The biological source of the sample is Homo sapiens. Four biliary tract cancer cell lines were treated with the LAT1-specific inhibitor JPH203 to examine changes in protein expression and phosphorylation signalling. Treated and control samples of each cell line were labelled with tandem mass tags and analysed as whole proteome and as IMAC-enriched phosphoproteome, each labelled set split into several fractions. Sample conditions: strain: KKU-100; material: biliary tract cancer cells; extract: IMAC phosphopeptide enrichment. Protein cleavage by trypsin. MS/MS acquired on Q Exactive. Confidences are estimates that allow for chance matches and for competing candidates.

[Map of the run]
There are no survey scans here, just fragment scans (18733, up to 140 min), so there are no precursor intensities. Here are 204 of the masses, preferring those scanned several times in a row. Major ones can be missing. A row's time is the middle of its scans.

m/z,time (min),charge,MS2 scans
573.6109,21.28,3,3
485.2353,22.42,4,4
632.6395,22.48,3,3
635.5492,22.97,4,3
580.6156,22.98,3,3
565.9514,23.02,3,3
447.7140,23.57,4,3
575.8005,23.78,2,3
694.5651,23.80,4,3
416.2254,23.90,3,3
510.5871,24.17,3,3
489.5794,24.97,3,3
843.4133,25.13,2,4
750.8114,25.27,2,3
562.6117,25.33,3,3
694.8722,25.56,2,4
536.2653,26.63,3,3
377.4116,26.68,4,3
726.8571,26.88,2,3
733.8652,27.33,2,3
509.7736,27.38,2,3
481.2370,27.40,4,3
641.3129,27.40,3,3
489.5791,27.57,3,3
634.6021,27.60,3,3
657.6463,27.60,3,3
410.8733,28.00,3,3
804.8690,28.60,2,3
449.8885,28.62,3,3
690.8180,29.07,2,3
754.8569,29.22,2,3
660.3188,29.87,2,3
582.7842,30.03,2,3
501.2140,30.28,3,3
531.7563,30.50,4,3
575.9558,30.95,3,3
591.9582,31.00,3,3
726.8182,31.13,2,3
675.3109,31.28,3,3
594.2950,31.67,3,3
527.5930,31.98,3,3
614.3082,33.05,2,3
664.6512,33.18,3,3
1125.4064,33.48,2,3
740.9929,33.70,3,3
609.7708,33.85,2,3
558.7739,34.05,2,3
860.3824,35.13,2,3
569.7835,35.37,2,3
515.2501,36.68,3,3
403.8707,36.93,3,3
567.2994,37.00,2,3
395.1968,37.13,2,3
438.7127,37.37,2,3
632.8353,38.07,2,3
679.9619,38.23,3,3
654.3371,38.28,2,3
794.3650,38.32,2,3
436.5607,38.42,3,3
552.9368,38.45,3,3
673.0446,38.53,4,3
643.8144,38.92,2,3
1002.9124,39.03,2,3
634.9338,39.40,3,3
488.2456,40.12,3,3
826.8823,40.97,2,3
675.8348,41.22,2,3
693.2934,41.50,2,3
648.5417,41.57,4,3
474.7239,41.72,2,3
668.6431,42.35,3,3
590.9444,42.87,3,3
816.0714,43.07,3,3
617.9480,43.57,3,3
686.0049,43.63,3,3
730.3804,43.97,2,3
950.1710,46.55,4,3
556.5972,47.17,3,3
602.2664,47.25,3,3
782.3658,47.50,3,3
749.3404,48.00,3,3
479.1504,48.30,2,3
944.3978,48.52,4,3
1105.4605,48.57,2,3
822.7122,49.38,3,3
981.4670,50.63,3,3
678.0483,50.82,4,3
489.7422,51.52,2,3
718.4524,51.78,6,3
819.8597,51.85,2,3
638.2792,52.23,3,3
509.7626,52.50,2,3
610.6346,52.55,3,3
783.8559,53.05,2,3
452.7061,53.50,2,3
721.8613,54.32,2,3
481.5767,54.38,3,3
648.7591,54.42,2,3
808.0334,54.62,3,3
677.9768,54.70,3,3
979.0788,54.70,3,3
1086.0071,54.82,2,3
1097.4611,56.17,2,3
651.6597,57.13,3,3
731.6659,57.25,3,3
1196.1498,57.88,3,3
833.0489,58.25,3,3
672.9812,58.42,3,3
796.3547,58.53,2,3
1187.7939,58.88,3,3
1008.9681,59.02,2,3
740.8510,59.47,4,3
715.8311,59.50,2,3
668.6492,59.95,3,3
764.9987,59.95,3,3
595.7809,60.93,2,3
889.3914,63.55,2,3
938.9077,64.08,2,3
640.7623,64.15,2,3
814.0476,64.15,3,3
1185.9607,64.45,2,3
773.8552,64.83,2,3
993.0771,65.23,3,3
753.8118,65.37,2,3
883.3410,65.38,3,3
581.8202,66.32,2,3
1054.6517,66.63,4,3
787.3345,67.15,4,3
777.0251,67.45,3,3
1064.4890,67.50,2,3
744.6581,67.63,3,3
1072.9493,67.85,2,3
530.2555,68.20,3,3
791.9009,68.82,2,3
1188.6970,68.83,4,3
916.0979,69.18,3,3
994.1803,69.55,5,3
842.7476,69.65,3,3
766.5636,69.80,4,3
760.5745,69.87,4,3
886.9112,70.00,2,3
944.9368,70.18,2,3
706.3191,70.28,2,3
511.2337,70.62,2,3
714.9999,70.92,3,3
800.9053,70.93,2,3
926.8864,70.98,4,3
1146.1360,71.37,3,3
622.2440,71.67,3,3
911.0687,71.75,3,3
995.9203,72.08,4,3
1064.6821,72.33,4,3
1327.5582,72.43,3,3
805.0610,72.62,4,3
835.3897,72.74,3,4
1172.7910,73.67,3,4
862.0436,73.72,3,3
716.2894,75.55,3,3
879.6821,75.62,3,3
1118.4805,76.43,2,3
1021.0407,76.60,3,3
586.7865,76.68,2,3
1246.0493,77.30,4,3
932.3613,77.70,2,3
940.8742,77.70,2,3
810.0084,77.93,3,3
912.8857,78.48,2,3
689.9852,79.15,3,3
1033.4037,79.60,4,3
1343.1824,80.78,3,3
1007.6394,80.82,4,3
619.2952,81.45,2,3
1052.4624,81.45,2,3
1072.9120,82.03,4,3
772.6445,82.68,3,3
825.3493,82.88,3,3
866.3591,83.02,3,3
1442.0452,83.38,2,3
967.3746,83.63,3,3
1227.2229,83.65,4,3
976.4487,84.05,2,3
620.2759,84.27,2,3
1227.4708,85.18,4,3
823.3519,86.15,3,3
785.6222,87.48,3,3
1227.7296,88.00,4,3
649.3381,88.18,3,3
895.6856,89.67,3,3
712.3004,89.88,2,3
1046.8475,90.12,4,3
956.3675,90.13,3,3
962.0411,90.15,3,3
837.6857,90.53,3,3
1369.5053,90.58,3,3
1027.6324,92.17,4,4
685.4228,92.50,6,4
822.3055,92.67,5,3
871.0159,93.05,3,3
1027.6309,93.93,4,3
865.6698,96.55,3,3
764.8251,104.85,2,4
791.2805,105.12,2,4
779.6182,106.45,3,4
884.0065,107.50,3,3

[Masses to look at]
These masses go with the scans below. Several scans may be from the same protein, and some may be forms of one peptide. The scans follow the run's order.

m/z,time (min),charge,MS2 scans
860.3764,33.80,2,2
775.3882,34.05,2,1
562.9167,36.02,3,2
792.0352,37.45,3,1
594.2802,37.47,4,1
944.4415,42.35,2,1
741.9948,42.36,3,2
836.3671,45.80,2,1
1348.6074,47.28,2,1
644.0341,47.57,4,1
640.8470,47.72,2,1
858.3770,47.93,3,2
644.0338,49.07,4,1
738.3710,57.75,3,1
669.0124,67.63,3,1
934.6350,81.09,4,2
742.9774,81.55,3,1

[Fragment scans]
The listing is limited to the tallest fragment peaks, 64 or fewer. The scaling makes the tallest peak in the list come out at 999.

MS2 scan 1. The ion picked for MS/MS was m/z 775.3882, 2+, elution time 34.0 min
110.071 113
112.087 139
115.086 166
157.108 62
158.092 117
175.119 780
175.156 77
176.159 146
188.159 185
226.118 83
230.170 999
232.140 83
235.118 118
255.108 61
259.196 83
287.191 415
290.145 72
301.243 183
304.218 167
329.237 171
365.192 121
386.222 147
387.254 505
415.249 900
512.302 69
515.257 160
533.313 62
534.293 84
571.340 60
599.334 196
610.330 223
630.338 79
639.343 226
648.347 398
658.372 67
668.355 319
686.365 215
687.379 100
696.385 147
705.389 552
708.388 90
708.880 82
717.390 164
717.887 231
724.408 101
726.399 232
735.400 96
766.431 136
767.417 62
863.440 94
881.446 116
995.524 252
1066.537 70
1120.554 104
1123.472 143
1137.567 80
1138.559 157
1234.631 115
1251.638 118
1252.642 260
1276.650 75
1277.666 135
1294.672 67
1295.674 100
Peak annotations:
| m/z | ion |
|---|---|
| 230.17 | whole tag |
| 415.25 | b(2) |
| 175.12 | y(1) |
| 387.25 | a(2) |
| 287.19 | b(1) |
| 668.36 | b(5)-H3PO4 |
| 726.40 | p-H3PO4(2+) |
| 639.34 | b(10)-H3PO4(2+) |
| 610.33 | int. PQRLD |
| 599.33 | b(4) |
| 112.09 | Imm-R-NH3 |
| 766.43 | y(6)-H2O |
| 1277.67 | b(10)-H3PO4 |
| 158.09 | y(1)-NH3 |
| 259.20 | a(1) |
| 290.15 | y(2) |
| 512.30 | b(3) |
| 767.42 | y(6)-NH3 |
| 157.11 | y(1)-H2O |
| 571.34 | a(4) |
Top hit: [TMT6plex]-GQPSS[Phospho]PQRLDR
Match probability: 0.98

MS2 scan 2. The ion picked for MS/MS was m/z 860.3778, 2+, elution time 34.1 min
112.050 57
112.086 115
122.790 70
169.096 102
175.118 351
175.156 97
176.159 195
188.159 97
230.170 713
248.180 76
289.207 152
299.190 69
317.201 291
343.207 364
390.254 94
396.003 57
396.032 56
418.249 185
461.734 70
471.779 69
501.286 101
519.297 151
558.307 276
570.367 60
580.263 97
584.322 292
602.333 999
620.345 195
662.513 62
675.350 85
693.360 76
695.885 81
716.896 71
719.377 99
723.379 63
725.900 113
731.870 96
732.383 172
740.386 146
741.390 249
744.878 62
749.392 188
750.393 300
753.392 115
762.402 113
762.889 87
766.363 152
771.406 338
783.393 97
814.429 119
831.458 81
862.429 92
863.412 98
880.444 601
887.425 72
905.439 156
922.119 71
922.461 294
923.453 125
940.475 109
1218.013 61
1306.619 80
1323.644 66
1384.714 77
Peak annotations:
| m/z | ion |
|---|---|
| 602.33 | b(4)-H3PO4 |
| 230.17 | whole tag |
| 343.21 | y(3) |
| 175.12 | y(1) |
| 922.46 | y(8)-H3PO4 |
| 317.20 | b(1) |
| 418.25 | b(2) |
| 289.21 | a(1) |
| 519.30 | b(3) |
| 112.09 | Imm-R-NH3 |
| 501.29 | b(3)-H2O |
| 390.25 | a(2) |
| 461.73 | y(8)-H3PO4(2+) |
Top hit: [TMT6plex]-STTT[Phospho]PPRC[Carbamidomethyl]S[Phospho]PAR
Match probability: 0.99

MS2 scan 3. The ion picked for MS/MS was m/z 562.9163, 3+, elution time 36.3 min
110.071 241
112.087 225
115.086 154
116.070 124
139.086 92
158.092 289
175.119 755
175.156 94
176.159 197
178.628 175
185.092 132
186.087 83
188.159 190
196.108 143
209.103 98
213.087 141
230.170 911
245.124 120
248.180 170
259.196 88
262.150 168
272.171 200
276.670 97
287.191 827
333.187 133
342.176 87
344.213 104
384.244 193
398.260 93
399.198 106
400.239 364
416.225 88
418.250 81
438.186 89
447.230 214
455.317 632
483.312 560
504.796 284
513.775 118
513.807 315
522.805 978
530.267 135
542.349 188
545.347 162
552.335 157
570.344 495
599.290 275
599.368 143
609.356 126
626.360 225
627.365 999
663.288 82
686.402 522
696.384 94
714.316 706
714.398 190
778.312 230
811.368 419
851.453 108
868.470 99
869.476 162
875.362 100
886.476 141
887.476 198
Peak annotations:
| m/z | ion |
|---|---|
| 627.37 | b(5) |
| 230.17 | whole tag |
| 287.19 | b(1) |
| 175.12 | y(1) |
| 455.32 | a(3) |
| 483.31 | b(3) |
| 686.40 | a(6) |
| 570.34 | b(4) |
| 158.09 | y(1)-NH3 |
| 778.31 | y(7)-H3PO4 |
| 112.09 | Imm-R-NH3 |
| 447.23 | y(4) |
| 384.24 | b(2) |
| 714.40 | b(6) |
| 542.35 | a(4) |
| 262.15 | y(2) |
| 552.34 | b(4)-H2O |
| 599.37 | a(5) |
| 213.09 | int. PD |
| 530.27 | y(5)-CH4SO |
| 333.19 | y(3) |
| 185.09 | int. SP |
| 609.36 | b(5)-H2O |
| 245.12 | y(2)-NH3 |
| 875.36 | y(8)-H3PO4 |
| 696.38 | b(6)-H2O |
| 438.19 | y(8)-H3PO4(2+) |
| 259.20 | a(1) |
| 186.09 | int. NA |
| 663.29 | y(6)-H3PO4 |
Top hit: [TMT6plex]-GPVSGSPDS[Phospho]M[Oxidation]NASR
Match probability: 0.99

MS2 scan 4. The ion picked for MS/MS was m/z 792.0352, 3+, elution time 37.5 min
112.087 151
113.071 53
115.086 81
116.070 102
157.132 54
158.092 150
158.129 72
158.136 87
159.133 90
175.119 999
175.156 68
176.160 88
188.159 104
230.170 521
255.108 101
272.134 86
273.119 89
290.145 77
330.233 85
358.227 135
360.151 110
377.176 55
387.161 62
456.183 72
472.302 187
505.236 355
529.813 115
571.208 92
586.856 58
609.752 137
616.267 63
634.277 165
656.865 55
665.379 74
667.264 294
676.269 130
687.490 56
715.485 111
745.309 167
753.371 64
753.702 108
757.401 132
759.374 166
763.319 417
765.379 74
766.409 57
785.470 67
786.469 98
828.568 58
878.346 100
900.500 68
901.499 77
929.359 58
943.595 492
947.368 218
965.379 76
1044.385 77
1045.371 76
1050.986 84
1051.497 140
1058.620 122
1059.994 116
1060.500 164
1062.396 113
Peak annotations:
| m/z | ion |
|---|---|
| 175.12 | y(1) |
| 230.17 | whole tag |
| 943.60 | b(4) |
| 763.32 | y(7) |
| 505.24 | y(5) |
| 667.26 | y(12)-H3PO4(2+) |
| 947.37 | y(9)-H3PO4 |
| 472.30 | b(4)(2+) |
| 745.31 | y(7)-H2O |
| 759.37 | p-H3PO4(3+) |
| 634.28 | y(6) |
| 112.09 | Imm-R-NH3 |
| 158.09 | y(1)-NH3 |
| 1051.50 | b(15)-H3PO4(2+) |
| 609.75 | y(11)-H3PO4(2+) |
| 358.23 | b(1) |
| 757.40 | b(9)-H3PO4(2+) |
| 1058.62 | b(5) |
| 529.81 | b(5)(2+) |
| 1062.40 | y(10)-H3PO4 |
| 715.49 | b(2) |
| 360.15 | y(3)-NH3 |
| 878.35 | y(8) |
| 273.12 | y(2)-NH3 |
| 272.13 | y(2)-H2O |
| 330.23 | a(1) |
| 290.15 | y(2) |
| 665.38 | b(7)(2+) |
| 616.27 | y(6)-H2O |
| 387.16 | int. DDR |
| 828.57 | b(3) |
| 687.49 | a(2) |
| 377.18 | y(3) |
| 656.87 | b(7)-NH3(2+) |
Top hit: [TMT6plex]-QK[TMT6plex]IDDRDS[Phospho]DEEGASDR
Match probability: 0.99

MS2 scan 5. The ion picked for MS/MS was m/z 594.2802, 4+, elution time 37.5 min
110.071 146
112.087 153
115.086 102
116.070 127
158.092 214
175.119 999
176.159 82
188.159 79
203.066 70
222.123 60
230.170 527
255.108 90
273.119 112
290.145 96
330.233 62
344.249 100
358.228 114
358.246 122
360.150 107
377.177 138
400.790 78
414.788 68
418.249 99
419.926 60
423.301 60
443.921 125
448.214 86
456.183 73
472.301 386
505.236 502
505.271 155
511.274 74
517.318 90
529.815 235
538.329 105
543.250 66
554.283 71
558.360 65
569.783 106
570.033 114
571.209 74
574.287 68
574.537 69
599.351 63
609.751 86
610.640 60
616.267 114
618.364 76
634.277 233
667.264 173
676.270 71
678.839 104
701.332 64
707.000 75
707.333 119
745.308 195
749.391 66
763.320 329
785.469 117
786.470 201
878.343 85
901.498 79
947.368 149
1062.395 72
The same neutral mass as scan 4, in a different charge state and at about the same time. Recurring here: that scan's b(5)(2+), y(1), y(2), y(3), y(5), y(6), y(7) and y(8).
Peak annotations:
| m/z | ion |
|---|---|
| 175.12 | y(1) |
| 230.17 | whole tag |
| 505.24 | y(5) |
| 472.30 | b(4)(2+) |
| 763.32 | y(7) |
| 529.82 | b(5)(2+) |
| 634.28 | y(6) |
| 158.09 | y(1)-NH3 |
| 745.31 | y(7)-H2O |
| 667.26 | y(12)-H3PO4(2+) |
| 112.09 | Imm-R-NH3 |
| 947.37 | y(9)-H3PO4 |
| 377.18 | y(3) |
| 443.92 | b(7)(3+) |
| 358.25 | b(2)(2+) |
| 616.27 | y(6)-H2O |
| 358.23 | b(1) |
| 570.03 | p-H3PO4(4+) isotope |
| 273.12 | y(2)-NH3 |
| 360.15 | y(3)-NH3 |
| 569.78 | p-H3PO4(4+) |
| 290.15 | y(2) |
| 609.75 | y(11)-H3PO4(2+) |
| 448.21 | y(4) |
| 878.34 | y(8) |
| 1062.40 | y(10)-H3PO4 |
| 203.07 | int. SD |
| 414.79 | b(3)(2+) |
| 599.35 | b(6)-NH3(2+) |
| 330.23 | a(1) |
Top hit: [TMT6plex]-QK[TMT6plex]IDDRDS[Phospho]DEEGASDR
Match probability: 0.99

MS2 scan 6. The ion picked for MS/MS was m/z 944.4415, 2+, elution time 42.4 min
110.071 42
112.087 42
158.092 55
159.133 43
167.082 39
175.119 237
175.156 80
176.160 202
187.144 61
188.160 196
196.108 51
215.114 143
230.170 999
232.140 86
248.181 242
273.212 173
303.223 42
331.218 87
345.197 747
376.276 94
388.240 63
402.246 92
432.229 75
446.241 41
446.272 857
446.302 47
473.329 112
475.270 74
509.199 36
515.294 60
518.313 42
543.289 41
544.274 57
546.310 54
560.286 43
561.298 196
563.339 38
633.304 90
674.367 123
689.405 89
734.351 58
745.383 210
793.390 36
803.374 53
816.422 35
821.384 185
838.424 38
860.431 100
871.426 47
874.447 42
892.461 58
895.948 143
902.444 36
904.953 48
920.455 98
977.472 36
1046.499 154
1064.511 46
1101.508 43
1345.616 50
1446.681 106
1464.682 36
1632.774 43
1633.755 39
Peak annotations:
| m/z | ion |
|---|---|
| 230.17 | whole tag |
| 674.37 | b(5) |
| 473.33 | y(2) |
| 860.43 | b(7) |
| 689.41 | y(4) |
| 331.22 | b(1) |
| 475.27 | b(3) |
| 388.24 | b(2) |
| 546.31 | b(4) |
| 1101.51 | b(10)-H3PO4 |
| 303.22 | a(1) |
| 518.31 | a(4) |
Top hit: [TMT6plex]-TGSAQADGS[Phospho]DSEK[TMT6plex]P
Match probability: 0.90

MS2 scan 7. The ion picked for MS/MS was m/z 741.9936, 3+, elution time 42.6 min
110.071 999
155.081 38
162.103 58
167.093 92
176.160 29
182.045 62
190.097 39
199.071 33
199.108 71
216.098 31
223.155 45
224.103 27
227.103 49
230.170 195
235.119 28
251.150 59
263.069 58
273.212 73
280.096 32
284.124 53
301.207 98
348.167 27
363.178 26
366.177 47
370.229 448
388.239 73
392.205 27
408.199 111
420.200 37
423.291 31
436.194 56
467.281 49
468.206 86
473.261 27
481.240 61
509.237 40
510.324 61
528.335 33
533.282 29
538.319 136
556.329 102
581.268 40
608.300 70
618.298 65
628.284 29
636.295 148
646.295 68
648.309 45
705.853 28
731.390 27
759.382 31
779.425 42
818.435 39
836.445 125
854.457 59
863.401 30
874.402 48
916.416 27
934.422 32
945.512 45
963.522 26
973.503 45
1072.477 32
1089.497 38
Peak annotations:
| m/z | ion |
|---|---|
| 110.07 | Imm-H |
| 370.23 | b(2)-H3PO4 |
| 230.17 | whole tag |
| 636.30 | b(4) |
| 538.32 | b(4)-H3PO4 |
| 836.45 | b(8)-H3PO4 |
| 301.21 | b(1) |
| 468.21 | b(2) |
| 273.21 | a(1) |
| 199.11 | int. PE-CO |
| 608.30 | a(4) |
| 251.15 | int. HL |
| 263.07 | y(2)-NH3 |
| 436.19 | int. PGSGH |
| 284.12 | int. PEG |
| 467.28 | b(3)-H3PO4 |
| 227.10 | int. PE |
| 366.18 | int. HLD |
| 223.16 | int. HL-CO |
| 973.50 | b(9)-H3PO4 |
| 779.43 | b(7)-H3PO4 |
| 509.24 | int. PEGPGA |
| 581.27 | y(5)-CH4SO |
| 155.08 | int. PG |
| 1089.50 | y(11)-CH4SO |
| 934.42 | b(8) |
| 280.10 | y(2) |
| 216.10 | y(2)-CH4SO |
| 863.40 | y(9)-CH4SO |
| 235.12 | int. HP |
| 705.85 | b(14)-H3PO4(2+) |
| 916.42 | b(8)-H2O |
| 363.18 | int. PGAH |
Top hit: [TMT6plex]-AS[Phospho]PAPGSGHPEGPGAHLDM[Oxidation]N
Match probability: 0.90

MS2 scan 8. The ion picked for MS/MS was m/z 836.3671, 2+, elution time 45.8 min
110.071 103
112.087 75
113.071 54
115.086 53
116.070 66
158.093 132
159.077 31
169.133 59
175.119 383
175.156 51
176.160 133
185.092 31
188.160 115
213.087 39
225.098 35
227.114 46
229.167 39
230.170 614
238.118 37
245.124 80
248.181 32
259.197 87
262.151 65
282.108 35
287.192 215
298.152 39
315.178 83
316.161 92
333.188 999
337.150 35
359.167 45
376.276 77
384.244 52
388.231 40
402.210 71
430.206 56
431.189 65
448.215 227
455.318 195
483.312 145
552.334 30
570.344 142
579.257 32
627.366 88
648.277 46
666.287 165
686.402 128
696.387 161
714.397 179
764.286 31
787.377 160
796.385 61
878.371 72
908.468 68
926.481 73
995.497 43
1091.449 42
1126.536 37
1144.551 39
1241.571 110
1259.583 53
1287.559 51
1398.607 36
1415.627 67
Compared with scan 3, the neutral mass is about 15.01 Da lighter. The peaks in common include that scan's b(2), b(3), b(4), b(5), b(6), y(1), y(2) and y(3).
Peak annotations:
| m/z | ion |
|---|---|
| 333.19 | y(3) |
| 230.17 | whole tag |
| 175.12 | y(1) |
| 448.22 | y(4) |
| 287.19 | b(1) |
| 455.32 | a(3) |
| 714.40 | b(6) |
| 696.39 | b(6)-H2O |
| 787.38 | p-H3PO4(2+) |
| 483.31 | b(3) |
| 570.34 | b(4) |
| 158.09 | y(1)-NH3 |
| 686.40 | a(6) |
| 1241.57 | b(11)-H3PO4 |
| 316.16 | y(3)-NH3 |
| 627.37 | b(5) |
| 259.20 | a(1) |
| 315.18 | y(3)-H2O |
| 245.12 | y(2)-NH3 |
| 112.09 | Imm-R-NH3 |
| 926.48 | b(8) |
| 908.47 | b(8)-H2O |
| 431.19 | y(4)-NH3 |
| 262.15 | y(2) |
| 430.21 | y(4)-H2O |
| 384.24 | b(2) |
| 1287.56 | y(13)-H3PO4 |
| 648.28 | y(6)-H3PO4 |
| 995.50 | b(9)-H3PO4 |
| 1091.45 | y(11)-H3PO4 |
| 213.09 | int. PD |
| 1126.54 | b(10)-H3PO4 |
| 579.26 | y(5) |
| 159.08 | int. AS |
| 185.09 | int. SP |
| 552.33 | b(4)-H2O |
Top hit: [TMT6plex]-GPVSGSPDS[Phospho]MN[Deamidated]ASR
Match probability: 0.90

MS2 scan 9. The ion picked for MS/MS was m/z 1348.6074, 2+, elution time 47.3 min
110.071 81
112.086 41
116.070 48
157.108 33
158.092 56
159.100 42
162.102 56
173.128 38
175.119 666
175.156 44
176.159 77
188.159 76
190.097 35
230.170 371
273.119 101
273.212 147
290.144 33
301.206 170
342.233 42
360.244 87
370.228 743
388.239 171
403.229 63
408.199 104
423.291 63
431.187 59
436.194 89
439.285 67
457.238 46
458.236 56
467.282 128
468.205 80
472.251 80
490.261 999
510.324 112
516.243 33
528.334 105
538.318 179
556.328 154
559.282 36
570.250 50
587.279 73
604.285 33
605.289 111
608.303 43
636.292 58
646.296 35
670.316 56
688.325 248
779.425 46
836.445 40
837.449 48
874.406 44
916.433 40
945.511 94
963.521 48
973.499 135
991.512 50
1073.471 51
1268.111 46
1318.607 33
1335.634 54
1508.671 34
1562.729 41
Peak annotations:
| m/z | ion |
|---|---|
| 490.26 | y(4) |
| 370.23 | b(2)-H3PO4 |
| 175.12 | y(1) |
| 230.17 | whole tag |
| 538.32 | b(4)-H3PO4 |
| 301.21 | b(1) |
| 273.21 | a(1) |
| 973.50 | b(9)-H3PO4 |
| 467.28 | b(3)-H3PO4 |
| 273.12 | y(2)-NH3 |
| 436.19 | int. PGSGH |
| 110.07 | Imm-H |
| 472.25 | y(4)-H2O |
| 468.21 | b(2) |
| 587.28 | y(5)-NH3 |
| 403.23 | y(3) |
| 636.29 | b(4) |
| 158.09 | y(1)-NH3 |
| 837.45 | b(8)-H3PO4 isotope |
| 779.43 | b(7)-H3PO4 |
| 608.30 | a(4) |
| 112.09 | Imm-R-NH3 |
| 836.45 | b(8)-H3PO4 |
| 1508.67 | b(14) |
| 157.11 | y(1)-H2O |
| 290.14 | y(2) |
Top hit: [TMT6plex]-AS[Phospho]PAPGSGHPEGPGAHLDM[Oxidation]NSLDR selected as M+1
Match probability: 0.65
Runners-up: [TMT6plex]-ASPAPGS[Phospho]GHPEGPGAHLDM[Oxidation]N[Deamidated]SLDR [0.35]

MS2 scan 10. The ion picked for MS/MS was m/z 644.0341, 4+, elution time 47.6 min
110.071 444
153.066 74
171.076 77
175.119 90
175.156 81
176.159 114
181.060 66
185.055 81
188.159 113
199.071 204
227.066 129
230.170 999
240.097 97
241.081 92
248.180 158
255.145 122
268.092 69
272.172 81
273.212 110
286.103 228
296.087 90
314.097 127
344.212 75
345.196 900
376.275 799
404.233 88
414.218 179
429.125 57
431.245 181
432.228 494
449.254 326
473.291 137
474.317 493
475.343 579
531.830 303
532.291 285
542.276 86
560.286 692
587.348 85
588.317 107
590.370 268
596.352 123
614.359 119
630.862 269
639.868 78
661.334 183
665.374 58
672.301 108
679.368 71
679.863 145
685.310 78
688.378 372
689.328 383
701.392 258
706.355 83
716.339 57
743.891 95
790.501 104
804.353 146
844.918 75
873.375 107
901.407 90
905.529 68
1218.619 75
Peak annotations:
| m/z | ion |
|---|---|
| 230.17 | whole tag |
| 110.07 | Imm-H |
| 532.29 | b(3) |
| 701.39 | y(6) |
| 596.35 | y(5)-H2O |
| 255.15 | y(2)-NH3 |
| 614.36 | y(5) |
| 175.12 | y(1) |
| 272.17 | y(2) |
| 685.31 | y(12)-H2O(2+) |
| 716.34 | b(5)-H3PO4 |
Top hit: [TMT6plex]-TNSS[Phospho]DSERS[Phospho]PDLGHSTQIPR
Match probability: 0.40
Runners-up: [TMT6plex]-TNSSDS[Phospho]ERS[Phospho]PDLGHSTQIPR [0.25]; [TMT6plex]-TNSS[Phospho]DS[Phospho]ERSPDLGHSTQIPR [0.15]; none of these [0.20]
Positional isomers that this scan does not fully resolve.

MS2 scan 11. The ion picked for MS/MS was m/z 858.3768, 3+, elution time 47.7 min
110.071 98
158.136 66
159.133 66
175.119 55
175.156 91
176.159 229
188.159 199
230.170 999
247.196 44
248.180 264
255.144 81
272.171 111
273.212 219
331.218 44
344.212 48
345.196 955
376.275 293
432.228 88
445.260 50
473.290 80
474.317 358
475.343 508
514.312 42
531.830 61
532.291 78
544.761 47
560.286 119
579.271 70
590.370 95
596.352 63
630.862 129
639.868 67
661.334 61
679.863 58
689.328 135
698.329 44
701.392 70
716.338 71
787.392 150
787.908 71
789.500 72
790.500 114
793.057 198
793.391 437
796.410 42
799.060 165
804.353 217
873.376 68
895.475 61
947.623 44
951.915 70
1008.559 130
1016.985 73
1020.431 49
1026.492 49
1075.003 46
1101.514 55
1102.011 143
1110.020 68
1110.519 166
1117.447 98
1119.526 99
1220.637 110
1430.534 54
Peak annotations:
| m/z | ion |
|---|---|
| 230.17 | whole tag |
| 1008.56 | y(9) |
| 272.17 | y(2) |
| 1220.64 | y(11) |
| 110.07 | Imm-H |
| 255.14 | y(2)-NH3 |
| 532.29 | b(3) |
| 787.91 | y(14)-H3PO4(2+) |
| 716.34 | b(5)-H3PO4 |
| 701.39 | y(6) |
| 596.35 | y(5)-H2O |
| 895.48 | y(8) |
| 175.12 | y(1) |
| 445.26 | b(2) |
| 544.76 | b(8)-H3PO4(2+) |
| 331.22 | b(1) |
Top hit: [TMT6plex]-TNSS[Phospho]DSERS[Phospho]PDLGHSTQIPR
Match probability: 0.50
Runners-up: [TMT6plex]-TNSSDS[Phospho]ERS[Phospho]PDLGHSTQIPR [0.35]; none of these [0.15]
Positional isomers that this scan does not fully resolve.

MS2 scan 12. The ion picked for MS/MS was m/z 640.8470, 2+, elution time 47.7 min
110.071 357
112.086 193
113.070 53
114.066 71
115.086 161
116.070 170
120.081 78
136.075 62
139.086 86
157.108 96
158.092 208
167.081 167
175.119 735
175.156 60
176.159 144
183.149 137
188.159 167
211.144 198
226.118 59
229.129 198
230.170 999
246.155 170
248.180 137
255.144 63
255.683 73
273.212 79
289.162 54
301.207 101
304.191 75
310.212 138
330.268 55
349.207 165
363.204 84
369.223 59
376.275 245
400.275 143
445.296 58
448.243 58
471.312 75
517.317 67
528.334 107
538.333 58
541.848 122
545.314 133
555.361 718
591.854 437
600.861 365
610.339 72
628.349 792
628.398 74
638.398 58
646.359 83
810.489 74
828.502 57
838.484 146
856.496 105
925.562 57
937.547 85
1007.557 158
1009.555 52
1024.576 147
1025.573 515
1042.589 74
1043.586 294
Peak annotations: no ion series assigned
Top hit: unassigned

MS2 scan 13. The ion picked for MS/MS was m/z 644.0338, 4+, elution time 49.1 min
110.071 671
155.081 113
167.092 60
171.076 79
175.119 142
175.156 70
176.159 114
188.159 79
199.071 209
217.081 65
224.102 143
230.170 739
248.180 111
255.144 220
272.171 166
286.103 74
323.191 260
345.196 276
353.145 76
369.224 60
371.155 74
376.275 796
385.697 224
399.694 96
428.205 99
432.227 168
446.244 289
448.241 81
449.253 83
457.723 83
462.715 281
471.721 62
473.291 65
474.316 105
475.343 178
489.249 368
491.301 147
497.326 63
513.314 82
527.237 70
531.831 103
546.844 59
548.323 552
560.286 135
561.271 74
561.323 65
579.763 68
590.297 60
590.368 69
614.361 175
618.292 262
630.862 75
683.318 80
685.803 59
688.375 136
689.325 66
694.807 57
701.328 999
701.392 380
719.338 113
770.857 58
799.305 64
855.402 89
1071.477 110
Peak annotations:
| m/z | ion |
|---|---|
| 230.17 | whole tag |
| 110.07 | Imm-H |
| 701.39 | y(6) |
| 255.14 | y(2)-NH3 |
| 614.36 | y(5) |
| 272.17 | y(2) |
| 175.12 | y(1) |
| 513.31 | y(4) |
| 448.24 | y(8)(2+) |
| 685.80 | y(12)-NH3(2+) |
Top hit: [TMT6plex]-TNS[Phospho]SDSERS[Phospho]PDLGHSTQIPR
Match probability: 0.10
Runners-up: [TMT6plex]-T[Phospho]NSS[Phospho]DSERSPDLGHSTQIPR [0.10]; [TMT6plex]-T[Phospho]NS[Phospho]SDSERSPDLGHSTQIPR [0.10]; [TMT6plex]-T[Phospho]NSSDSERS[Phospho]PDLGHSTQIPR [0.10]; none of these [0.60]
Positional isomers that this scan does not fully resolve.

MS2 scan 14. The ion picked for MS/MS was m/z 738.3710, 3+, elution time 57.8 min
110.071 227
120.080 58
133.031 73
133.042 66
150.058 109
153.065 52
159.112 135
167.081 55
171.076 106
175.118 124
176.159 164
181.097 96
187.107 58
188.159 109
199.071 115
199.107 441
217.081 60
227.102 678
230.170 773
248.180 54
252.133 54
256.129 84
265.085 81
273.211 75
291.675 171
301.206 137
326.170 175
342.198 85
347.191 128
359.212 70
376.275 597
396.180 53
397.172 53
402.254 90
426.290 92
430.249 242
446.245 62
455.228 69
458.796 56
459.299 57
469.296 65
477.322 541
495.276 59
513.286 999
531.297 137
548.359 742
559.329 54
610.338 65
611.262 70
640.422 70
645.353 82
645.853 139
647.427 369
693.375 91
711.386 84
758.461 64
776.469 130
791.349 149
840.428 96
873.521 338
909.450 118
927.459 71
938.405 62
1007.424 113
Peak annotations:
| m/z | ion |
|---|---|
| 513.29 | b(3)-H3PO4 |
| 230.17 | whole tag |
| 548.36 | y(3) |
| 227.10 | int. EP |
| 376.28 | y(1) |
| 477.32 | y(2) |
| 199.11 | int. PT |
| 647.43 | y(4) |
| 873.52 | y(6) |
| 430.25 | b(2) |
| 326.17 | int. PEV |
| 791.35 | b(5)-H2O |
| 301.21 | b(1) |
| 159.11 | int. SV-CO |
| 776.47 | y(5) |
| 199.07 | int. ES-H2O |
| 1007.42 | b(7)-H2O |
| 181.10 | int. PT-H2O |
| 840.43 | b(6)-H3PO4 |
| 402.25 | a(2) |
| 711.39 | b(5)-H3PO4 |
| 273.21 | a(1) |
| 927.46 | b(7)-H3PO4 |
| 611.26 | b(3) |
| 610.34 | b(4)-H3PO4 |
| 758.46 | y(5)-H2O |
| 938.41 | b(6) |
| 217.08 | int. ES |
| 187.11 | int. SV |
Top hit: [TMT6plex]-AET[Phospho]PTESVSEPEVATK[TMT6plex]
Match probability: 0.95

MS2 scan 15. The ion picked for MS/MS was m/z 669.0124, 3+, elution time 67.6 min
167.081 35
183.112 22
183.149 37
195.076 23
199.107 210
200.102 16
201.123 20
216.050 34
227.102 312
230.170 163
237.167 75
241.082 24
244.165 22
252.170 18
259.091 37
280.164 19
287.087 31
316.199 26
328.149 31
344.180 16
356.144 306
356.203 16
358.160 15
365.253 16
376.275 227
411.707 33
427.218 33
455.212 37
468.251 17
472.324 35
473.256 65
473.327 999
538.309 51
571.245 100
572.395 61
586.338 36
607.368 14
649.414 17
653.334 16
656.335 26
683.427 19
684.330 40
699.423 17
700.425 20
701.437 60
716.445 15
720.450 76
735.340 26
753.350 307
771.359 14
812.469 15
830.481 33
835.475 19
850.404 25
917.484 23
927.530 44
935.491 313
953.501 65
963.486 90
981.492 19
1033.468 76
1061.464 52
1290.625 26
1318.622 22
Peak annotations: no ion series assigned
Top hit: no peptide assigned

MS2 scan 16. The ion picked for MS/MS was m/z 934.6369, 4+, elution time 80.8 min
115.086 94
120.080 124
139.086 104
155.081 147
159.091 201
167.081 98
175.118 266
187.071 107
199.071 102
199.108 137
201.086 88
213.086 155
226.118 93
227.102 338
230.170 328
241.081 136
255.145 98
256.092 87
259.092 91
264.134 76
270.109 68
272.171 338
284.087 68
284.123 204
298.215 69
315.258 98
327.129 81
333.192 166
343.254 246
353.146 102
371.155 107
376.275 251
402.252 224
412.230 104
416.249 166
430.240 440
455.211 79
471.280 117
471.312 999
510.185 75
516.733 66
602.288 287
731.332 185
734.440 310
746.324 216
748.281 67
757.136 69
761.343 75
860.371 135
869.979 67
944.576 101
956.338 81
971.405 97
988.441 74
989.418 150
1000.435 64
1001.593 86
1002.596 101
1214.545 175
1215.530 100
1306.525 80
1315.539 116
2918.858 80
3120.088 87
Peak annotations:
| m/z | ion |
|---|---|
| 471.31 | b(2) |
| 430.24 | y(4) |
| 227.10 | int. PE |
| 272.17 | y(2) |
| 230.17 | whole tag |
| 734.44 | b(5)-H3PO4 |
| 602.29 | y(6) |
| 175.12 | y(1) |
| 343.25 | b(1) |
| 284.12 | int. GPE |
| 731.33 | y(7) |
| 989.42 | y(9) |
| 155.08 | int. GP |
| 199.11 | int. TP |
| 241.08 | int. EE-H2O |
| 860.37 | y(8) |
| 1315.54 | y(13)-H3PO4 |
| 187.07 | int. EG |
| 371.16 | int. DGTP |
| 412.23 | y(4)-H2O |
| 1002.60 | b(8)-H3PO4 isotope |
| 944.58 | b(7)-H3PO4 |
| 255.15 | y(2)-NH3 |
| 315.26 | a(1) |
| 971.41 | y(9)-H2O |
| 226.12 | int. QP |
| 259.09 | int. EE |
| 201.09 | int. EA |
| 1001.59 | b(8)-H3PO4 |
| 264.13 | y(5)-H2O(2+) |
Top hit: [TMT6plex]-LQPPS[Phospho]PLGPEGS[Phospho]VEESEAEAS[Phospho]GEEEEGDGTPR
Match probability: 0.35
Runners-up: [TMT6plex]-LQPPS[Phospho]PLGPEGSVEES[Phospho]EAEAS[Phospho]GEEEEGDGTPR [0.35]; [TMT6plex]-LQPPS[Phospho]PLGPEGS[Phospho]VEES[Phospho]EAEASGEEEEGDGTPR [0.15]
Positional isomers that this scan does not fully resolve.

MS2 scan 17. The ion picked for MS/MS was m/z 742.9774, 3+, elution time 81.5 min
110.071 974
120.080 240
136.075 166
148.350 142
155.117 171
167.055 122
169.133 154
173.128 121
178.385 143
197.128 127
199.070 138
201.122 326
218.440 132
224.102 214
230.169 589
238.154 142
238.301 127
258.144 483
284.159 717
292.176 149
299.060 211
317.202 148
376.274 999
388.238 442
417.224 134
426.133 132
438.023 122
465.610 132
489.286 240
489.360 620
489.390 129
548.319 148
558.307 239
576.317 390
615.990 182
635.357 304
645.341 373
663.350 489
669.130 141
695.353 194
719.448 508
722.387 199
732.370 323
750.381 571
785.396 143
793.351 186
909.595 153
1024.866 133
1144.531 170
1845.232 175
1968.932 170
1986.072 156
Peak annotations:
| m/z | ion |
|---|---|
| 110.07 | Imm-H |
| 230.17 | whole tag |
| 750.38 | b(6) |
| 663.35 | b(5) |
| 388.24 | b(2) |
| 576.32 | b(4) |
| 645.34 | b(5)-H2O |
| 201.12 | y(2)-H3PO4 |
| 732.37 | b(6)-H2O |
| 635.36 | a(5) |
| 489.29 | b(3) |
| 558.31 | b(4)-H2O |
| 722.39 | a(6) |
| 548.32 | a(4) |
| 317.20 | b(1) |
Top hit: [TMT6plex]-SATSSSPGS[Phospho]PLHS[Phospho]LETS[Phospho]L
Match probability: 0.40
Runners-up: [TMT6plex]-SATSSSPGS[Phospho]PLHSLET[Phospho]S[Phospho]L [0.20]; [TMT6plex]-SATSSSPGS[Phospho]PLHS[Phospho]LET[Phospho]SL [0.20]; none of these [0.20]
Positional isomers that this scan does not fully resolve.

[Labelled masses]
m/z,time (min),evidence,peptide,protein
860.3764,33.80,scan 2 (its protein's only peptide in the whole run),[TMT6plex]-STTT[Phospho]PPRC[Carbamidomethyl]S[Phospho]PAR,SRCAP (rests on one peptide)
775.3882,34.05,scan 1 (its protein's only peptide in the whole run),[TMT6plex]-GQPSS[Phospho]PQRLDR,CD2BP2 (rests on one peptide)
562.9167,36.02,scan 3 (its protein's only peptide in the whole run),[TMT6plex]-GPVSGSPDS[Phospho]M[Oxidation]NASR,IKBKB (rests on one peptide)
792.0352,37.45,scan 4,[TMT6plex]-QK[TMT6plex]IDDRDS[Phospho]DEEGASDR,DDX54
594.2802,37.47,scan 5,[TMT6plex]-QK[TMT6plex]IDDRDS[Phospho]DEEGASDR,DDX54
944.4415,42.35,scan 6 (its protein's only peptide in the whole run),[TMT6plex]-TGSAQADGS[Phospho]DSEK[TMT6plex]P,CELSR1 (rests on one peptide)
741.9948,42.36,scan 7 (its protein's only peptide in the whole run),[TMT6plex]-AS[Phospho]PAPGSGHPEGPGAHLDM[Oxidation]N,TOMM70 (rests on one peptide)
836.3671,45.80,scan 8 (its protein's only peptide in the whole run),[TMT6plex]-GPVSGSPDS[Phospho]MN[Deamidated]ASR,IKBKB (rests on one peptide)
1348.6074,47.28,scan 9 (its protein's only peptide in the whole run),[TMT6plex]-AS[Phospho]PAPGSGHPEGPGAHLDM[Oxidation]NSLDR selected as M+1 (modification uncertain),TOMM70 (rests on one peptide)
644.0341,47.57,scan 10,[TMT6plex]-TNSS[Phospho]DSERS[Phospho]PDLGHSTQIPR (only a guess),"PACS1, if the peptide is right"
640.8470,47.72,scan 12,no label,-
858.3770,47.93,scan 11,[TMT6plex]-TNSS[Phospho]DSERS[Phospho]PDLGHSTQIPR (site uncertain),PACS1
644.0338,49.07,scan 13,[TMT6plex]-TNS[Phospho]SDSERS[Phospho]PDLGHSTQIPR (only a guess),"PACS1, if the peptide is right"
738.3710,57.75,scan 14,[TMT6plex]-AET[Phospho]PTESVSEPEVATK[TMT6plex],LIG1
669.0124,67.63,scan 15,no label,-
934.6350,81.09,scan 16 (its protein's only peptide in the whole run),[TMT6plex]-LQPPS[Phospho]PLGPEGS[Phospho]VEESEAEAS[Phospho]GEEEEGDGTPR (site uncertain),SRCAP (rests on one peptide)
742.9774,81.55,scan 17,[TMT6plex]-SATSSSPGS[Phospho]PLHS[Phospho]LETS[Phospho]L (site uncertain),ATP2B1 (or a close relative)

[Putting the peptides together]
- Scans 2 and 16: 2 peptides of Helicase SRCAP (SRCAP, Q6ZRS2). These scans cover residues 2422-2433 and 3157-3188 of its 3230 residues.
- Scans 7 and 9: 2 peptides of Mitochondrial import receptor subunit TOM70 (TOMM70, O94826). These scans cover residues 90-113 of its 608 residues.